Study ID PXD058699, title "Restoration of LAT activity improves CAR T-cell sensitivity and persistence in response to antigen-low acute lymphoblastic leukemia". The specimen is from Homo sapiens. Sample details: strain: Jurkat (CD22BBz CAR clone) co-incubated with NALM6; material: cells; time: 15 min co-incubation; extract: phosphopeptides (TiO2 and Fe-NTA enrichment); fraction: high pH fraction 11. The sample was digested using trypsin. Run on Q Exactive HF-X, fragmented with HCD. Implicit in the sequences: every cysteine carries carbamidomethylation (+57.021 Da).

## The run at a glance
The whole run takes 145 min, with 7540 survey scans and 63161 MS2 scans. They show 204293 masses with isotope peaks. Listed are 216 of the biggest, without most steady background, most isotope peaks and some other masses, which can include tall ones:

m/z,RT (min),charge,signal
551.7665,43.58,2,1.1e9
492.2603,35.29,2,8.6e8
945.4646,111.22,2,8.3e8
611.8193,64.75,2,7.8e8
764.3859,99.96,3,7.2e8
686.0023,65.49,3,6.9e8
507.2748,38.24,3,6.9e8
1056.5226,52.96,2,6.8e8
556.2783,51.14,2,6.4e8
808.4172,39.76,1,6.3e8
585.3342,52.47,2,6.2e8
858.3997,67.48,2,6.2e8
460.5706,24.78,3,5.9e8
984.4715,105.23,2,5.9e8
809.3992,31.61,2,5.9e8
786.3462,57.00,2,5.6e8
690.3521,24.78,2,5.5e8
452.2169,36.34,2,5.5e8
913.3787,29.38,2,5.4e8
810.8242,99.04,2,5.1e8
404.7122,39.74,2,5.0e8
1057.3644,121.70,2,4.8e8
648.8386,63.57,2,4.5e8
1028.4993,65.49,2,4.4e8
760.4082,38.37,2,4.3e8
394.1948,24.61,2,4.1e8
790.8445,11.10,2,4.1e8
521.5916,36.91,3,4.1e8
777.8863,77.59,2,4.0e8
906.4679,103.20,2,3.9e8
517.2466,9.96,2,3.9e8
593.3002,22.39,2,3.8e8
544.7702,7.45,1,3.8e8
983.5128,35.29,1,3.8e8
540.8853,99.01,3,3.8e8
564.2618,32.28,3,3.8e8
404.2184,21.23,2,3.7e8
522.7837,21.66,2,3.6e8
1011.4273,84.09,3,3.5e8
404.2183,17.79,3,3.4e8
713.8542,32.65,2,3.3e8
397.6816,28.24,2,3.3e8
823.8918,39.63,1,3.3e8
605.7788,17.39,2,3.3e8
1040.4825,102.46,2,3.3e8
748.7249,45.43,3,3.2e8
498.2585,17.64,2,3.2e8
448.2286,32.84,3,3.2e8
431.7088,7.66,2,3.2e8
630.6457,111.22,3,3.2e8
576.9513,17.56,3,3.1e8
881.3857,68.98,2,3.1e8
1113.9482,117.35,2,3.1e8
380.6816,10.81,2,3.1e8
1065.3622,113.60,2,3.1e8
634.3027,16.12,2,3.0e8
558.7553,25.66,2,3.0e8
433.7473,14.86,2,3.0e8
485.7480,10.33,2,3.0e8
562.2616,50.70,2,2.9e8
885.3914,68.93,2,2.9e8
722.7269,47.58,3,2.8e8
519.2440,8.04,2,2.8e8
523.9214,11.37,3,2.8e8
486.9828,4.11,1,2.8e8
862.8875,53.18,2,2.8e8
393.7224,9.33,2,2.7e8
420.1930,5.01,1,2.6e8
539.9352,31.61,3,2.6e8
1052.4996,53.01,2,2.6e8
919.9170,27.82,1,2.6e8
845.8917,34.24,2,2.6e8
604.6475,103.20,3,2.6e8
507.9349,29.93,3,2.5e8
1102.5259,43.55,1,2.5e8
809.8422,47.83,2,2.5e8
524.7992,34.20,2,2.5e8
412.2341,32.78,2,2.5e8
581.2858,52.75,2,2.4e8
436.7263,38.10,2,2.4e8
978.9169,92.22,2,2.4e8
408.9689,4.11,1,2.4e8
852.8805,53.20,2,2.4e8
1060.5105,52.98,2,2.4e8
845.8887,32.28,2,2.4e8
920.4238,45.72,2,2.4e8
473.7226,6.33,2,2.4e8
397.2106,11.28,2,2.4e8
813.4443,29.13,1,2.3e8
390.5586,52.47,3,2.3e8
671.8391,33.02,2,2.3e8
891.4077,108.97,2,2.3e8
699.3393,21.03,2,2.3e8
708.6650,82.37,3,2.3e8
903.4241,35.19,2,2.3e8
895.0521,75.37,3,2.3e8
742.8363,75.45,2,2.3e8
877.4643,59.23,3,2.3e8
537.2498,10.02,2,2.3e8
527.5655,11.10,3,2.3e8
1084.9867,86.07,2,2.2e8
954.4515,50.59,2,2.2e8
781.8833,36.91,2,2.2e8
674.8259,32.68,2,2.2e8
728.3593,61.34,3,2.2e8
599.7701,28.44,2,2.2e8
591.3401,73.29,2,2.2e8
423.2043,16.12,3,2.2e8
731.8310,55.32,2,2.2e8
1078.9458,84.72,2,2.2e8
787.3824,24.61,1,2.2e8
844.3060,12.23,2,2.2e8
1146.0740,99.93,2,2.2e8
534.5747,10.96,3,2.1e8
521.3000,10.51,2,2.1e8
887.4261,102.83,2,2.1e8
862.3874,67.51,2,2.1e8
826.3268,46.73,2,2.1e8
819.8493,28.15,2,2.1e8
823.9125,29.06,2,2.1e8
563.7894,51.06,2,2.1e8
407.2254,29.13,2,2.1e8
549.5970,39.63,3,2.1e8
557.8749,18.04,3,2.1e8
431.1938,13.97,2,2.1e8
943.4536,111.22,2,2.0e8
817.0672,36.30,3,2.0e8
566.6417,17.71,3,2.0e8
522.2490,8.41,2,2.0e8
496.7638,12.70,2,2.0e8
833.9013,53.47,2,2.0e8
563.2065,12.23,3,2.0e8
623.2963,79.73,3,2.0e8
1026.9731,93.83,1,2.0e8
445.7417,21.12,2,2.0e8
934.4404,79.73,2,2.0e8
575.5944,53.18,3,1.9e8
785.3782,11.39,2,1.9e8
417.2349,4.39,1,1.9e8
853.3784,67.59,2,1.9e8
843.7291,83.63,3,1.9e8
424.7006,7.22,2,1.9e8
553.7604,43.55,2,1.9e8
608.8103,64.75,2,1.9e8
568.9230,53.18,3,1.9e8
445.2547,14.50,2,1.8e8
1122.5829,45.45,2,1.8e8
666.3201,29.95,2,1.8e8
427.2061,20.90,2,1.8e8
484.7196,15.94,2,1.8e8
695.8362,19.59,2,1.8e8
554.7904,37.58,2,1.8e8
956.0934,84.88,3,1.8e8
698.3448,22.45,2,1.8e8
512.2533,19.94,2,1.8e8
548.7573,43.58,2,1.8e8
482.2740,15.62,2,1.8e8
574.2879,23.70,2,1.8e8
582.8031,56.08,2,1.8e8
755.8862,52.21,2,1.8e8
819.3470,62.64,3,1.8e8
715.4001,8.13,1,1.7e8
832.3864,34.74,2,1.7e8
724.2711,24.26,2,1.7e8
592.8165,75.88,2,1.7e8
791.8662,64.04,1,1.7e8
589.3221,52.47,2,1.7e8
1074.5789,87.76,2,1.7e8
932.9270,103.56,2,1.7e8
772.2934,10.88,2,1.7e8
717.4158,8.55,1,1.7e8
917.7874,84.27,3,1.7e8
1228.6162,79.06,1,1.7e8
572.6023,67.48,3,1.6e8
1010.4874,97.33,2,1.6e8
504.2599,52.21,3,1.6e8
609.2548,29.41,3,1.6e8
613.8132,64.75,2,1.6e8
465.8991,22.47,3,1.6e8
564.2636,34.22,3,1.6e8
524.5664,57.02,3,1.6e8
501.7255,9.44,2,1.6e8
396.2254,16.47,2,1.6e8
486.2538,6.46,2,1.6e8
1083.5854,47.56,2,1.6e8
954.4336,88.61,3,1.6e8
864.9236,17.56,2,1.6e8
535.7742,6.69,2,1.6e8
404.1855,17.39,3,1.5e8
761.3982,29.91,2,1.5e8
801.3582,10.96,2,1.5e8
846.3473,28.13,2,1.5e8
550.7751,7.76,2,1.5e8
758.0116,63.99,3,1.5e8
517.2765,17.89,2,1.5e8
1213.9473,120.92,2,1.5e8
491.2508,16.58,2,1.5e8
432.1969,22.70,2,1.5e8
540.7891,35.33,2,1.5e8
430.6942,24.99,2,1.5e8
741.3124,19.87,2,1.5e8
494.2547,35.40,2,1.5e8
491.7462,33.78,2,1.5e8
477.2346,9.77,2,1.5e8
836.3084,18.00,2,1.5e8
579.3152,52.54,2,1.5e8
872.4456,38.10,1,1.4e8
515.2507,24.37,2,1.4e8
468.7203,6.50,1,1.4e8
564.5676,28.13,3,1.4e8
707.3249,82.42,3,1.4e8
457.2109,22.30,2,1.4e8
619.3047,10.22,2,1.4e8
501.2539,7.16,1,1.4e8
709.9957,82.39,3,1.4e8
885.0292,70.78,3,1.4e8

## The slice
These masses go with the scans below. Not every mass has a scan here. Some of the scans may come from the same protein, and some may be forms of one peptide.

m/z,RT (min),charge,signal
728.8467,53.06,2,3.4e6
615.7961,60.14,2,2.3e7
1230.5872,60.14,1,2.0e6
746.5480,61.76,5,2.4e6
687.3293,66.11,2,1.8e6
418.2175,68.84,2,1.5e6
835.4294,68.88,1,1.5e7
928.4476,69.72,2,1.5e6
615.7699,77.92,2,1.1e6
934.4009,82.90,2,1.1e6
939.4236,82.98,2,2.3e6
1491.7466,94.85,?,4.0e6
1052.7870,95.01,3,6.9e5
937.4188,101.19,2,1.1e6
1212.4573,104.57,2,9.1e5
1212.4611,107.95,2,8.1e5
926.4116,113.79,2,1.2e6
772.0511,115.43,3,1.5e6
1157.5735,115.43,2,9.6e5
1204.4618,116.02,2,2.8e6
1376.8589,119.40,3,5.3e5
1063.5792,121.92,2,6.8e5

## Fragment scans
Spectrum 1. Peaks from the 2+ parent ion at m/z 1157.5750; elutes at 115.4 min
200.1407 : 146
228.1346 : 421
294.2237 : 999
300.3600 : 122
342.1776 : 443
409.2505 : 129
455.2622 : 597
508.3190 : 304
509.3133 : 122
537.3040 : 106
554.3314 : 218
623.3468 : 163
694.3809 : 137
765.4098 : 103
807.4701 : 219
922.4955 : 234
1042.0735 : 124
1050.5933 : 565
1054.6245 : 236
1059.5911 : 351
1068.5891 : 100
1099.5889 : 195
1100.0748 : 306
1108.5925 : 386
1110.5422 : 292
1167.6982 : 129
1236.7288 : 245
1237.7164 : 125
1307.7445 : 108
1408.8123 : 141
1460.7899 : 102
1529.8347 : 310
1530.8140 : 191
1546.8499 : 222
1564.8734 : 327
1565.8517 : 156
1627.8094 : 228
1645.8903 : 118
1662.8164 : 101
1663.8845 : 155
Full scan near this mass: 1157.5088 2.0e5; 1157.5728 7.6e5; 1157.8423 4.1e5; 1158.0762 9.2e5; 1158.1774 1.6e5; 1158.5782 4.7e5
Fragment matches:
a2 200.1407
b2 228.1346
y2 294.2237
b3 342.1776
y3 409.2505
b4 455.2622
y4 508.3190
b5-NH3 537.3040
b5 554.3314
y5 623.3468
y6 694.3809
y7 807.4701
y8 922.4955
y9 1054.6245
precursor-H3PO4 2+ 1108.5925
y10 1167.6982
y11-H3PO4 1236.7288
y13-H3PO4 1408.8123
Hits:
- NLNLVSS[Phospho]TAS[Phospho]IK[Label:2H(4)]DLADVDLR[Label:13C(6)] (55%)
- NLNLVS[Phospho]STAS[Phospho]IK[Label:2H(4)]DLADVDLR[Label:13C(6)] (40%)
Same sequence; the site is what is uncertain.

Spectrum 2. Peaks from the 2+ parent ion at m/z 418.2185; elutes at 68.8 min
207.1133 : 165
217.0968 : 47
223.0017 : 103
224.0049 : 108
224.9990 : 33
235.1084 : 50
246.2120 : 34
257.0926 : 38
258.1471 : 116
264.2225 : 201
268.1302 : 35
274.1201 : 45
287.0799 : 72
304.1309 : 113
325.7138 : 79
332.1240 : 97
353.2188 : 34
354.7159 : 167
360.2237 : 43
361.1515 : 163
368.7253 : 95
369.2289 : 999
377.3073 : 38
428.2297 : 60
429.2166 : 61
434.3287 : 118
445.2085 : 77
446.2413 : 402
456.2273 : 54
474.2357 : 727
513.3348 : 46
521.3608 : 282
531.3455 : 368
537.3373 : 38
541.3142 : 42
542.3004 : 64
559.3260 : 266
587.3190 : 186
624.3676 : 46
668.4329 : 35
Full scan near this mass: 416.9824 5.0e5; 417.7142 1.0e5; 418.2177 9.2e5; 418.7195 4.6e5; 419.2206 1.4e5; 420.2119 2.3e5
Fragment matches:
int(FS-CO) 207.1133
b2-H3PO4 217.0968
int(FS) 235.1084
y2-H2O 246.2120
int(SGL) 258.1471
y2 264.2225
a2 287.0799
b3-H3PO4 304.1309
y6-H2O 2+ 325.7138
b4-H3PO4 361.1515
precursor-H3PO4 2+ 369.2289
y3 377.3073
y4 434.3287
b5-H3PO4 474.2357
y5 521.3608
b6-H3PO4 587.3190
y6 668.4329
Hits:
- S[Phospho]FSGLIK[Label:2H(4)] (99%)

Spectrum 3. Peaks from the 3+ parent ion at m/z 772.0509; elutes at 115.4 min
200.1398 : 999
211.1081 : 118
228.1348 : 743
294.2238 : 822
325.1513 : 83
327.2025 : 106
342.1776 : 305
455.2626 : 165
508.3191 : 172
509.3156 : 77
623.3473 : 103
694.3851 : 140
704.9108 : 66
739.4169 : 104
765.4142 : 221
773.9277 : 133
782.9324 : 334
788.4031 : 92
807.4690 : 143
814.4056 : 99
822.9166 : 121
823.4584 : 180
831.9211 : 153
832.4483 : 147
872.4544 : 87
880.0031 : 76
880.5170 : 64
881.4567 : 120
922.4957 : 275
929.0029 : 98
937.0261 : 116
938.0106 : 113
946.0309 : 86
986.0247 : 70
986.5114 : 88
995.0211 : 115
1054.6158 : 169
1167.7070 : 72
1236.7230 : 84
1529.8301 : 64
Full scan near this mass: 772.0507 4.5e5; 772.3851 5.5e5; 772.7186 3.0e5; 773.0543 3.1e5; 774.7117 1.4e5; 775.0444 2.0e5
Fragment matches:
a2 200.1398
b2-NH3 211.1081
b2 228.1348
y2 294.2238
b3-NH3 325.1513
int(NLV) 327.2025
b3 342.1776
b4 455.2626
y4 508.3191
y5 623.3473
y6 694.3851
y13-H3PO4 2+ 704.9108
y14-H3PO4 2+ 788.4031
y7 807.4690
y15-H3PO4 2+ 831.9211
y16-H3PO4 2+ 881.4567
y8 922.4957
y18-H3PO4 2+ 995.0211
y9 1054.6158
y10 1167.7070
y11-H3PO4 1236.7230
Hits:
- NLNLVSS[Phospho]TAS[Phospho]IK[Label:2H(4)]DLADVDLR[Label:13C(6)] (70%)
- NLNLVSS[Phospho]T[Phospho]ASIK[Label:2H(4)]DLADVDLR[Label:13C(6)] (15%)
- NLNLVS[Phospho]STAS[Phospho]IK[Label:2H(4)]DLADVDLR[Label:13C(6)] (10%)
Same sequence; the site is what is uncertain.

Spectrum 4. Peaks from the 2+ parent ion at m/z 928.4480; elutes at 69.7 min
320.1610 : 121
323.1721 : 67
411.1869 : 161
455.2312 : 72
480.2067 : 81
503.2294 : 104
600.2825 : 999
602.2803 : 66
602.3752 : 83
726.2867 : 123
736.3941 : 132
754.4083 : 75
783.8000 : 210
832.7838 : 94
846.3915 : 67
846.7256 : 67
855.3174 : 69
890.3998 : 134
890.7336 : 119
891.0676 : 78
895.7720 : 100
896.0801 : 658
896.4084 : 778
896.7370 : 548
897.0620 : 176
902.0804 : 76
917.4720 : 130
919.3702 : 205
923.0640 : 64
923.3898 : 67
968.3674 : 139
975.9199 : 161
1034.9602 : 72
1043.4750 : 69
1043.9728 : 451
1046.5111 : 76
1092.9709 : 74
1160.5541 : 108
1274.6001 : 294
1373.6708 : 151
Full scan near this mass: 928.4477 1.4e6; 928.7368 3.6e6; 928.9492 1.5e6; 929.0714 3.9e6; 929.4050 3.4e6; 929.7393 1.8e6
Fragment matches:
b3 320.1610
y6-H2O 736.3941
y6 754.4083
y7 917.4720
y8 1046.5111
y9 1160.5541
y10 1274.6001
y11 1373.6708
Hits:
- VGYYVNNEYTETELR[Label:13C(6)] (90%)

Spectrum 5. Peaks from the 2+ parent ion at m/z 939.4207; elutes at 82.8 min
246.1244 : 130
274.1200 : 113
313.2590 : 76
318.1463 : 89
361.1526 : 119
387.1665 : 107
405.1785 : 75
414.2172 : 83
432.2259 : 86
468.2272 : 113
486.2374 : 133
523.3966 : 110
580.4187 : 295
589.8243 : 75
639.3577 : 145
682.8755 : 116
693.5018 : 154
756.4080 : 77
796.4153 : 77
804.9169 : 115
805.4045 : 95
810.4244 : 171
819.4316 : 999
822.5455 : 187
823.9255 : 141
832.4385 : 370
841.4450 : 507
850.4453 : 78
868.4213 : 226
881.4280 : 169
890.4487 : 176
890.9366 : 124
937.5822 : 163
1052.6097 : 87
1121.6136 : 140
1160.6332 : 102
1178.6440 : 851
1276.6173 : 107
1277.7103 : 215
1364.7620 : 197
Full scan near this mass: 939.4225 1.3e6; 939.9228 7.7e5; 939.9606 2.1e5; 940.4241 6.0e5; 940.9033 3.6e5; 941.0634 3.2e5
Fragment matches:
y2 313.2590
b3-H3PO4 318.1463
b4-H3PO4 405.1785
y4 523.3966
y5 580.4187
y11-H3PO4 2+ 589.8243
y12-H3PO4 2+ 639.3577
y13-H3PO4 2+ 682.8755
y6 693.5018
y14-H3PO4 2+ 756.4080
y14 2+ 805.4045
y7 822.5455
y8 937.5822
y9 1052.6097
y10-H3PO4 1121.6136
y11-H3PO4 1178.6440
y11 1276.6173
y12-H3PO4 1277.7103
y13-H3PO4 1364.7620
Hits:
- TS[Phospho]FSVGS[Phospho]DDELGPIR[Label:13C(6)]K[Label:2H(4)] (80%)
- T[Phospho]SFSVGS[Phospho]DDELGPIR[Label:13C(6)]K[Label:2H(4)] (15%)
Same sequence; the site is what is uncertain.

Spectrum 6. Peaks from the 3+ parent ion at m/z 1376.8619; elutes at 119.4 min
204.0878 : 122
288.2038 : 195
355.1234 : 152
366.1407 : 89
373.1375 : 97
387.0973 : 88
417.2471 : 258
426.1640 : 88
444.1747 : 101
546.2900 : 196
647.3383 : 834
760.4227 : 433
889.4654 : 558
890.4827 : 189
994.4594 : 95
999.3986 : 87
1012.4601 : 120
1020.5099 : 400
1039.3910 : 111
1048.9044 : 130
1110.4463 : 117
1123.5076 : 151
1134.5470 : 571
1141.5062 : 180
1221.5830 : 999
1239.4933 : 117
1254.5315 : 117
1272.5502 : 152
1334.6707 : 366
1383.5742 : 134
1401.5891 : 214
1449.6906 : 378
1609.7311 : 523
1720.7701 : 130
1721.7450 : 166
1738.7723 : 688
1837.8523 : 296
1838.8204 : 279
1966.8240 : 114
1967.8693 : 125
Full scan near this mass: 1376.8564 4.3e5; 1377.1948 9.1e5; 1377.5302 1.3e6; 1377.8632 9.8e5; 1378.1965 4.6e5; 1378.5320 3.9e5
Fragment matches:
y2 288.2038
b3-H2O 355.1234
b3 373.1375
y3 417.2471
b4-H2O 426.1640
b4 444.1747
y4 546.2900
y5 647.3383
y6 760.4227
y7 889.4654
b9-H3PO4 1012.4601
y8 1020.5099
b9 1110.4463
y9 1134.5470
b10-H3PO4 1141.5062
y10 1221.5830
b10 1239.4933
b11-H3PO4 1272.5502
y11 1334.6707
b12-H3PO4 1401.5891
y12 1449.6906
y13 1609.7311
y14-H2O 1720.7701
y14-NH3 1721.7450
y14 1738.7723
y15 1837.8523
Hits:
- EDQALS[Phospho]KEEEMET[Phospho]ES[Phospho]DAEVECDLSNMEITEELR (95%)

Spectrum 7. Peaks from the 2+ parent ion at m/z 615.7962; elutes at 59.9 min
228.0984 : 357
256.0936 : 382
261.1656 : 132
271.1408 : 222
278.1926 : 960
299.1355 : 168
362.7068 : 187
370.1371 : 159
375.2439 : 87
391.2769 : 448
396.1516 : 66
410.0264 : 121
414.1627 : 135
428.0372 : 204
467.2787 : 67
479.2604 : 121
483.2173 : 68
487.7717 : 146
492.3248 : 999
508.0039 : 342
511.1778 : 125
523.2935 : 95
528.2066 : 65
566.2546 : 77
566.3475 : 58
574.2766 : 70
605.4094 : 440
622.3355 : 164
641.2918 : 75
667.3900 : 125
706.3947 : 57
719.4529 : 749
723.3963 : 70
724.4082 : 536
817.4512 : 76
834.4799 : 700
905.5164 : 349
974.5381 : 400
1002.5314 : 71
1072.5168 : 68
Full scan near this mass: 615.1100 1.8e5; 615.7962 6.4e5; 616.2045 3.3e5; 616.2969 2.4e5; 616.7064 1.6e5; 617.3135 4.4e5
Fragment matches:
b3-H3PO4 228.0984
y2-NH3 261.1656
y2 278.1926
b4-H3PO4 299.1355
y3 391.2769
b5-H3PO4 414.1627
y9-H3PO4 2+ 487.7717
y4 492.3248
y10-H3PO4 2+ 523.2935
b6-H3PO4 528.2066
y5 605.4094
b7-H3PO4 641.2918
y6 719.4529
y7-NH3 817.4512
y7 834.4799
y8 905.5164
y9-H3PO4 974.5381
y9 1072.5168
Hits:
- SAS[Phospho]ADNLTLPR[Label:13C(6)] (99%)

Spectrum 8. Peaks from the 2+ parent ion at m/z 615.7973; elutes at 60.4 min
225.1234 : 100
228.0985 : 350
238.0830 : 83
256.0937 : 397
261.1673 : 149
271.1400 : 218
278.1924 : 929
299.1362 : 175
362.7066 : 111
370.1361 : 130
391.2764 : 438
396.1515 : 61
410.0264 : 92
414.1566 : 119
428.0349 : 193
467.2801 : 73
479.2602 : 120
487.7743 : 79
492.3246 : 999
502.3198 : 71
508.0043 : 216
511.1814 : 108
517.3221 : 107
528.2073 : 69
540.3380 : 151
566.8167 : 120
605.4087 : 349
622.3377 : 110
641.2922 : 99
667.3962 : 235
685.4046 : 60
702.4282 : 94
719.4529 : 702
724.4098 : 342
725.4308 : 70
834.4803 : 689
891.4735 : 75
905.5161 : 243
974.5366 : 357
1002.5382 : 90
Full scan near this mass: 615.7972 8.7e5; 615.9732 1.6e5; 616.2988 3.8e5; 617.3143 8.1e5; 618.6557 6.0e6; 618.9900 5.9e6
The same precursor as scan 7 and at about the same time. The peaks in common include that scan's y2, y3, y4, y5, y6, y7 and y8.
Fragment matches:
b3-H3PO4 228.0985
y2-NH3 261.1673
y2 278.1924
b4-H3PO4 299.1362
y3 391.2764
y9-H3PO4 2+ 487.7743
y4 492.3246
b6-H3PO4 528.2073
y5 605.4087
b7-H3PO4 641.2922
y6-NH3 702.4282
y6 719.4529
y7 834.4803
y8 905.5161
y9-H3PO4 974.5366
Hits:
- SAS[Phospho]ADNLTLPR[Label:13C(6)] (95%)

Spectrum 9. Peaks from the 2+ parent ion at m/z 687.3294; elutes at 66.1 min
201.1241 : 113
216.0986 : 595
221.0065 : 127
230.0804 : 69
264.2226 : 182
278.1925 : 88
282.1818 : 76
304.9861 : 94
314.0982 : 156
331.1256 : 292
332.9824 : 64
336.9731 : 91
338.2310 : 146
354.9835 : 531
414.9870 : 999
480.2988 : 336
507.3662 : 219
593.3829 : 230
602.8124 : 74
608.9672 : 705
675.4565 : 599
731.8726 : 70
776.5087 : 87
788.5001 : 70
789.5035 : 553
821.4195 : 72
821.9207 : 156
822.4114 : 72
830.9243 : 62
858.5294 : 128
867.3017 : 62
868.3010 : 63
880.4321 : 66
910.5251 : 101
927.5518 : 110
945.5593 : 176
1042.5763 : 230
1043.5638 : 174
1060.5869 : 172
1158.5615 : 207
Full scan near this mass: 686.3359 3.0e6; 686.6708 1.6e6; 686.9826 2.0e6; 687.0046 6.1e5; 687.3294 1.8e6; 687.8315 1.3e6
Fragment matches:
b2 216.0986
y2 264.2226
b3-NH3 314.0982
b3 331.1256
y4 480.2988
y5 593.3829
y7 789.5035
y8-H3PO4 858.5294
y9-H3PO4 945.5593
y10-H3PO4 1060.5869
y10 1158.5615
Hits:
- SQDSS[Phospho]PVLSELK[Label:2H(4)] (95%)

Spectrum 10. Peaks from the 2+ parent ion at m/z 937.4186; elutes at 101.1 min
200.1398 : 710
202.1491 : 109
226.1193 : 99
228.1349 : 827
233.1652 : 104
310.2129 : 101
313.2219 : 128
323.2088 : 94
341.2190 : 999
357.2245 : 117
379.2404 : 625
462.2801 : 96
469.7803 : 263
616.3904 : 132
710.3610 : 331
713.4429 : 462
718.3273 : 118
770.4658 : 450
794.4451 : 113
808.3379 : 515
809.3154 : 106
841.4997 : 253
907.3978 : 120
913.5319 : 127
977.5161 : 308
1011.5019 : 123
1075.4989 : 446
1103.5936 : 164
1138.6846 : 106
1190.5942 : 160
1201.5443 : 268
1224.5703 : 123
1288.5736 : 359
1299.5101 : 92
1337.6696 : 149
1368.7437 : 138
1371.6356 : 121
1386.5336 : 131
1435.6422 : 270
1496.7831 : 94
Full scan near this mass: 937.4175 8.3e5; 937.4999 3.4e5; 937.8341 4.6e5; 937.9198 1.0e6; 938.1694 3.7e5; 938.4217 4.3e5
Fragment matches:
a2 200.1398
b2 228.1349
a3 313.2219
b3-H2O 323.2088
b3 341.2190
y3 379.2404
y4-H3PO4 462.2801
y6-H3PO4 710.3610
y13-H3PO4 2+ 718.3273
y6 808.3379
y7 907.3978
y9-H3PO4 977.5161
y9-CH4SO 1011.5019
y9 1075.4989
y11-H3PO4 1201.5443
y12-H3PO4 1288.5736
y11 1299.5101
y13-H3PO4 1435.6422
Hits:
- NLLFSGS[Phospho]PAVTM[Oxidation]T[Phospho]PTR[Label:13C(6)] (98%)

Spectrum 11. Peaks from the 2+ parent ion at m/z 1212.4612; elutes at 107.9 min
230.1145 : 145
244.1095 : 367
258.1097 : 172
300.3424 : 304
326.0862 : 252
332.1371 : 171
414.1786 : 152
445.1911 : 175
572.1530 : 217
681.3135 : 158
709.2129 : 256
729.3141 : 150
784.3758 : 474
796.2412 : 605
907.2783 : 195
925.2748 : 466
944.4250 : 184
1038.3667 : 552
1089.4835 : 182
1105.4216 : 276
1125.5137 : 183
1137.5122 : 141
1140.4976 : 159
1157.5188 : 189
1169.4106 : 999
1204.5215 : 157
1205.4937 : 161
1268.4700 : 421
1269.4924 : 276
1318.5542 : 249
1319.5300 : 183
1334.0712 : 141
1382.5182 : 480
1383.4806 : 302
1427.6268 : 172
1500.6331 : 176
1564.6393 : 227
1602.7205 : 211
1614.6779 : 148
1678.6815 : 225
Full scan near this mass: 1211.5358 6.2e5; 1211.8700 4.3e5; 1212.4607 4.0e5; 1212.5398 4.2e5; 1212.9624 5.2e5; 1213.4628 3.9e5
Fragment matches:
b2 244.1095
y2 326.0862
b4-H2O 414.1786
y4 572.1530
y5 709.2129
y6 796.2412
y7-H2O 907.2783
y7 925.2748
b9-H3PO4 944.4250
y8 1038.3667
b11-H3PO4 1157.5188
y9 1169.4106
y10 1268.4700
y11 1382.5182
y13-H3PO4 1564.6393
y14-H3PO4 1678.6815
Hits:
- GWSTSENS[Phospho]LNVMLESHMDCM[Oxidation] (90%)

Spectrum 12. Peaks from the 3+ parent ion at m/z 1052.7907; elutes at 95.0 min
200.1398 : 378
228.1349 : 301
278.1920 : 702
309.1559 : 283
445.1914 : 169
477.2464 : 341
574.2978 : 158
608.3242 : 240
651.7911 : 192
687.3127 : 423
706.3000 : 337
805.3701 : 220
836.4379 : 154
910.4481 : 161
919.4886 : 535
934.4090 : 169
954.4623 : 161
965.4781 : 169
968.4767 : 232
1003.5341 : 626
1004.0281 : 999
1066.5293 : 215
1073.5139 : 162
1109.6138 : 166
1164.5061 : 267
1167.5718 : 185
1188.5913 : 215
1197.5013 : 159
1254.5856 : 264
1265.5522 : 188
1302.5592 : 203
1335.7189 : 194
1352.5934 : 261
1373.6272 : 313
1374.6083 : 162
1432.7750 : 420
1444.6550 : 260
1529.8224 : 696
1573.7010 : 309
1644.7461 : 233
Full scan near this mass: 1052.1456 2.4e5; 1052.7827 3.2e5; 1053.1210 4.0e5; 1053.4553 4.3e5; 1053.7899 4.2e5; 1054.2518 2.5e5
Fragment matches:
a2 200.1398
b2 228.1349
y2 278.1920
y3 445.1914
y5-H3PO4 608.3242
b11 2+ 651.7911
b12 2+ 687.3127
y5 706.3000
y6 805.3701
y7-H3PO4 836.4379
b8 910.4481
y7 934.4090
y8-H3PO4 965.4781
y9-H3PO4 1066.5293
b9 1073.5139
y9 1164.5061
y10-H3PO4 1167.5718
y10 1265.5522
y11 1352.5934
b12 1373.6272
b13 1444.6550
b14 1573.7010
b15 1644.7461
Hits:
- NIIEATHMYDNAAEACSTTEEVFNS[Phospho]PR[Label:13C(6)] (99%)

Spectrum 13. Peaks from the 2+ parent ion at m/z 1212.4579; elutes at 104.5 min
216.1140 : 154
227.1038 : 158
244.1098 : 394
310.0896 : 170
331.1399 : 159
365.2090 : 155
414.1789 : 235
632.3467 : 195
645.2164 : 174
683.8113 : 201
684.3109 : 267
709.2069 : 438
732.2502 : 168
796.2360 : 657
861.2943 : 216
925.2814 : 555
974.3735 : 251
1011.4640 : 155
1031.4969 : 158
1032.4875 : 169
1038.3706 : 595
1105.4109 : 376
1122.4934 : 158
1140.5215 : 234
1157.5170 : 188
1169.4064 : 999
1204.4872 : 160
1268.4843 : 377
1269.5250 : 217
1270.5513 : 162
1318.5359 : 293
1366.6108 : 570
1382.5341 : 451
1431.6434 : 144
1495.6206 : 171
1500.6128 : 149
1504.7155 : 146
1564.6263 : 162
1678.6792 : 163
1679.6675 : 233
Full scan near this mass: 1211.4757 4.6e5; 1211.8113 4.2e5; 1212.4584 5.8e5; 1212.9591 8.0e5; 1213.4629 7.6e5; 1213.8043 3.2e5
Same precursor as scan 11, but 3 min earlier. A modification may sit on another residue here, which would move the fragments between the two sites. Recurring here: that scan's b2, y5, y6, y7, y8, y9, y10 and y11.
Fragment matches:
a2 216.1140
b2 244.1098
y2 310.0896
b3 331.1399
b4-H2O 414.1789
y5-CH4SO 645.2164
y5 709.2069
y6-CH4SO 732.2502
y6 796.2360
y7 925.2814
y8-CH4SO 974.3735
y8 1038.3706
y9-CH4SO 1105.4109
b11-H3PO4 1157.5170
y9 1169.4064
y10-CH4SO 1204.4872
y10 1268.4843
y11 1382.5341
y12 1495.6206
y13-H3PO4 1564.6263
y14-H3PO4 1678.6792
Hits:
- GWSTSENS[Phospho]LNVMLESHM[Oxidation]DCM (85%)
- GWSTS[Phospho]ENSLNVMLESHM[Oxidation]DCM (5%)
- GWST[Phospho]SENSLNVMLESHM[Oxidation]DCM (5%)
Same sequence; the site is what is uncertain.

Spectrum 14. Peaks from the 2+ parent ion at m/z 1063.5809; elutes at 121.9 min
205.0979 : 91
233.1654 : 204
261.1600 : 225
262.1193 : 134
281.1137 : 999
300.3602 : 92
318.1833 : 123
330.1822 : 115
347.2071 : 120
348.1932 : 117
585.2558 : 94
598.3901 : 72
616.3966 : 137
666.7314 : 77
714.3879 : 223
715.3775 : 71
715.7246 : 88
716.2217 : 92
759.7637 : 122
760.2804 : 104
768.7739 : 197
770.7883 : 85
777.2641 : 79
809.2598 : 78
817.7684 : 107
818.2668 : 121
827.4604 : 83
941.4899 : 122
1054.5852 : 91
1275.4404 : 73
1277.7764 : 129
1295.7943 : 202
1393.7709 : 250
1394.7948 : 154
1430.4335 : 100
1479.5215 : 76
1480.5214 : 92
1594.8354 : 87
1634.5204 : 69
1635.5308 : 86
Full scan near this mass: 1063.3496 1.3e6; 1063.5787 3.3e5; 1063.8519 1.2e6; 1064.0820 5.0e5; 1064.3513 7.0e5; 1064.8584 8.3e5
Fragment matches:
a2 233.1654
b2 261.1600
b3-H2O 330.1822
b3 348.1932
y6-H3PO4 616.3966
b7-H2O 715.3775
y7 827.4604
y8 941.4899
y9 1054.5852
y12-H3PO4 1295.7943
y12 1393.7709
b13-H2O 1394.7948
y14 1594.8354
Hits:
- FLSLASNPELLNLPS[Phospho]SVIK[Label:2H(4)] (45%)
- FLSLASNPELLNLPSS[Phospho]VIK[Label:2H(4)] (40%)
Same sequence; the site is what is uncertain.

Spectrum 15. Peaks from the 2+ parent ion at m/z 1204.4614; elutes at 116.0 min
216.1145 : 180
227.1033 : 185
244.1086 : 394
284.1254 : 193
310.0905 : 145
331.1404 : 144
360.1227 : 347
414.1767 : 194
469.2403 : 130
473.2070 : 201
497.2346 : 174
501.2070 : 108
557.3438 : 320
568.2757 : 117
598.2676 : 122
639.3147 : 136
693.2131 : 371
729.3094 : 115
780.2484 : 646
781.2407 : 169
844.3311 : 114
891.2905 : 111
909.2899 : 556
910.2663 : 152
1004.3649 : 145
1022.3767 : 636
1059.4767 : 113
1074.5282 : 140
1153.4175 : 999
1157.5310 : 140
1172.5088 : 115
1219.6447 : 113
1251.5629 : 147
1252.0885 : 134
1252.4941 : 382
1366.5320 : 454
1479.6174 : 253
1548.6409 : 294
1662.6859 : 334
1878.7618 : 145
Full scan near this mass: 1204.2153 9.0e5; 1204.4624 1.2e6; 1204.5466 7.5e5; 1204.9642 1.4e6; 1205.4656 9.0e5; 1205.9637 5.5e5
Compared with scan 13, this peptide measures about 15.99 Da lighter. Shared peaks include that scan's b2, b3 and y2. Shifted by that mass: that scan's y5 to 693.2131, y6 to 780.2484, y7 to 909.2899, y8 to 1022.3767, y9 to 1153.4175.
Fragment matches:
a2 216.1145
b2 244.1086
y2 310.0905
b3 331.1404
b4-H2O 414.1767
b5-H2O 501.2070
y5 693.2131
y6 780.2484
y7-H2O 891.2905
y7 909.2899
y8-H2O 1004.3649
y8 1022.3767
y9 1153.4175
b11-H3PO4 1157.5310
y10 1252.4941
y11 1366.5320
y12 1479.6174
y13-H3PO4 1548.6409
y14-H3PO4 1662.6859
y16-H3PO4 1878.7618
Hits:
- GWSTSENS[Phospho]LNVMLESHMDCM (90%)
- GWSTS[Phospho]ENSLNVMLESHMDCM (5%)
Same sequence; the site is what is uncertain.

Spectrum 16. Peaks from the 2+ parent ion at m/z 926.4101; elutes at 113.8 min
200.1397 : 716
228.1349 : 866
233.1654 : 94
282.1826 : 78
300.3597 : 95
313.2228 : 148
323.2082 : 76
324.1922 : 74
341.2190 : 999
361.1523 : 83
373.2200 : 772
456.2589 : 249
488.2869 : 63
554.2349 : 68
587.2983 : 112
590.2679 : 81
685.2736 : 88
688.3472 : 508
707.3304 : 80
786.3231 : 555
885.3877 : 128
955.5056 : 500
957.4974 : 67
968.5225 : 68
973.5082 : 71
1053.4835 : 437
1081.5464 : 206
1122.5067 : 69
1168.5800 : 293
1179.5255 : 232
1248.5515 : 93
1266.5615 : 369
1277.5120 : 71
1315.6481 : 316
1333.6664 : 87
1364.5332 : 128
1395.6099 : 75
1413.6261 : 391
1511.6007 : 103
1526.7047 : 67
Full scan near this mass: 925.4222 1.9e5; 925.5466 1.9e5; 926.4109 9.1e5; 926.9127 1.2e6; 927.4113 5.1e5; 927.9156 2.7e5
Compared with scan 10, the neutral mass is about 22.02 Da lighter. Recurring here: scan 10's b2 and b3. Shifted by that mass: scan 10's y6 to 786.3231, y7 to 885.3877, y9 to 1053.4835, y11 to 1277.5120.
Fragment matches:
a2 200.1397
b2 228.1349
a3 313.2228
b3-H2O 323.2082
b3-NH3 324.1922
b3 341.2190
y3 373.2200
y4-H3PO4 456.2589
b4 488.2869
y4 554.2349
y5-H3PO4 587.2983
y11-H3PO4 2+ 590.2679
y5 685.2736
y6-H3PO4 688.3472
y6 786.3231
y7 885.3877
y9-H3PO4 955.5056
b10-H3PO4 968.5225
y9 1053.4835
y10-H3PO4 1122.5067
y11-H3PO4 1179.5255
y12-H3PO4 1266.5615
y11 1277.5120
y12 1364.5332
y13-H3PO4 1413.6261
y13 1511.6007
y14-H3PO4 1526.7047
Hits:
- NLLFSGS[Phospho]PAVTMT[Phospho]PTR (98%)

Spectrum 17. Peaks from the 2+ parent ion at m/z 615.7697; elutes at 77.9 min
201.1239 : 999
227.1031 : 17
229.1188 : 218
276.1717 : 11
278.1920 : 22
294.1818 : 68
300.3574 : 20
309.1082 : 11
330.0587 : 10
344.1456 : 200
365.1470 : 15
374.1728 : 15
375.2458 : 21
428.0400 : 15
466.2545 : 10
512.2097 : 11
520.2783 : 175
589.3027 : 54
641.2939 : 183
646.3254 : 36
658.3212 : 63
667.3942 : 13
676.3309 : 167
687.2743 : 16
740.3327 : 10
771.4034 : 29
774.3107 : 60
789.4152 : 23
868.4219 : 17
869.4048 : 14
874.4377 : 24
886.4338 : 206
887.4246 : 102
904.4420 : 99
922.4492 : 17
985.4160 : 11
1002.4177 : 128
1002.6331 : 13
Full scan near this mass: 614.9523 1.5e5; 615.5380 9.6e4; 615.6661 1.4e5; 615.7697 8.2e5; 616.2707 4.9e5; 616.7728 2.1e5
Fragment matches:
a2 201.1239
int(PE) 227.1031
b2 229.1188
y2-H2O 276.1717
y2 294.1818
b3 344.1456
int(PEF) 374.1728
y4 520.2783
y5-H3PO4 589.3027
y6-H3PO4 676.3309
y5 687.2743
y6 774.3107
y7-H3PO4 789.4152
y8-H3PO4 904.4420
y8 1002.4177
Hits:
- DIDISS[Phospho]PEFK (99%)

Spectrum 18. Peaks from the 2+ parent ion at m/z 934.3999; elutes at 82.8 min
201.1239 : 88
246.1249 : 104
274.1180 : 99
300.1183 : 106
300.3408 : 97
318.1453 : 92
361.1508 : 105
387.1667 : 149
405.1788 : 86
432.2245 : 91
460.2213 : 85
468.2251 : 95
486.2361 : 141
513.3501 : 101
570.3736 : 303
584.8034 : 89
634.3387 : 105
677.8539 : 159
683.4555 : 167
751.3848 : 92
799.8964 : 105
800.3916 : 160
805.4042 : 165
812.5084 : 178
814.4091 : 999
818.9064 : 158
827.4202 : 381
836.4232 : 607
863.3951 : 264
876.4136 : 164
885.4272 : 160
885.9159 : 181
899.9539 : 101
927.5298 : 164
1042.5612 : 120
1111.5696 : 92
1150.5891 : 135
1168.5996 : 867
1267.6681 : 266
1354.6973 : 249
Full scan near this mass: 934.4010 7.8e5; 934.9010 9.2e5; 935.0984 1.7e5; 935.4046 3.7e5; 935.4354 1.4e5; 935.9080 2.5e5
Fragment matches:
b3-H3PO4 318.1453
b4-H3PO4 405.1788
y4 513.3501
y5 570.3736
y11-H3PO4 2+ 584.8034
y12-H3PO4 2+ 634.3387
y13-H3PO4 2+ 677.8539
y6 683.4555
y14-H3PO4 2+ 751.3848
y7 812.5084
y8 927.5298
y9 1042.5612
y10-H3PO4 1111.5696
y11-H3PO4 1168.5996
y12-H3PO4 1267.6681
y13-H3PO4 1354.6973
Hits:
- TS[Phospho]FSVGS[Phospho]DDELGPIRK (65%)
- T[Phospho]SFSVGS[Phospho]DDELGPIRK (35%)
Same sequence; the site is what is uncertain.

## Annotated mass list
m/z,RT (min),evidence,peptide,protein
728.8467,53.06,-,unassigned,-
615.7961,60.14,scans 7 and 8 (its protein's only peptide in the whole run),SAS[Phospho]ADNLTLPR[Label:13C(6)],CCNY (rests on one peptide)
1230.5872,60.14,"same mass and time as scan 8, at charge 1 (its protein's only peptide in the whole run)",SAS[Phospho]ADNLTLPR[Label:13C(6)],CCNY (rests on one peptide)
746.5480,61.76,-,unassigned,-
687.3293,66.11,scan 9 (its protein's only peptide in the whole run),SQDSS[Phospho]PVLSELK[Label:2H(4)],NEK2 (rests on one peptide)
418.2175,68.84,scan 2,S[Phospho]FSGLIK[Label:2H(4)],ARHGAP19
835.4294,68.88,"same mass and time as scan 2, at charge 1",S[Phospho]FSGLIK[Label:2H(4)],ARHGAP19
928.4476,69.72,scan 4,VGYYVNNEYTETELR[Label:13C(6)],ASF1A
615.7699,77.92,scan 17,DIDISS[Phospho]PEFK,AHNAK
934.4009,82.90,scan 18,TS[Phospho]FSVGS[Phospho]DDELGPIRK (site uncertain),ARHGAP35
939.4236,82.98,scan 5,TS[Phospho]FSVGS[Phospho]DDELGPIR[Label:13C(6)]K[Label:2H(4)] (site uncertain),ARHGAP35
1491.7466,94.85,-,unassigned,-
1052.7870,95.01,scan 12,NIIEATHMYDNAAEACSTTEEVFNS[Phospho]PR[Label:13C(6)],ARHGAP35
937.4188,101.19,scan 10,NLLFSGS[Phospho]PAVTM[Oxidation]T[Phospho]PTR[Label:13C(6)],ARHGAP19
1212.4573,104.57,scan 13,GWSTSENS[Phospho]LNVMLESHM[Oxidation]DCM (site uncertain),ASF1A
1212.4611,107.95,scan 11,GWSTSENS[Phospho]LNVMLESHMDCM[Oxidation],ASF1A
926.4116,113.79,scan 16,NLLFSGS[Phospho]PAVTMT[Phospho]PTR,ARHGAP19
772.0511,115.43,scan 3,NLNLVSS[Phospho]TAS[Phospho]IK[Label:2H(4)]DLADVDLR[Label:13C(6)] (site uncertain),ARHGAP35
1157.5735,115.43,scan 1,NLNLVSS[Phospho]TAS[Phospho]IK[Label:2H(4)]DLADVDLR[Label:13C(6)] (site uncertain),ARHGAP35
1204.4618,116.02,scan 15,GWSTSENS[Phospho]LNVMLESHMDCM (site uncertain),ASF1A
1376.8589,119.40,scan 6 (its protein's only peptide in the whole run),EDQALS[Phospho]KEEEMET[Phospho]ES[Phospho]DAEVECDLSNMEITEELR,GEMIN8 (rests on one peptide)
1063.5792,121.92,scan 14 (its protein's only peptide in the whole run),FLSLASNPELLNLPS[Phospho]SVIK[Label:2H(4)] (site uncertain),NEK2 (rests on one peptide)

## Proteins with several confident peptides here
- Scans 1, 3, 5, 12 and 18: 3 peptides of Rho GTPase-activating protein 35 (ARHGAP35, Q9NRY4). These scans cover residues 764-783, 946-972 and 1173-1188 of its 1499 residues.
- Scans 2, 10 and 16: 2 peptides of Rho GTPase-activating protein 19 (ARHGAP19, Q14CB8). These scans cover residues 422-428 and 464-479 of its 494 residues.
- Scans 4, 11, 13 and 15: 2 peptides of Histone chaperone ASF1A (ASF1A, Q9Y294). These scans cover residues 109-123 and 185-204 of its 204 residues.
- Scans 9 and 14: 2 peptides of Serine/threonine-protein kinase Nek2 (NEK2, P51955). These scans cover residues 296-307 and 363-381 of its 445 residues.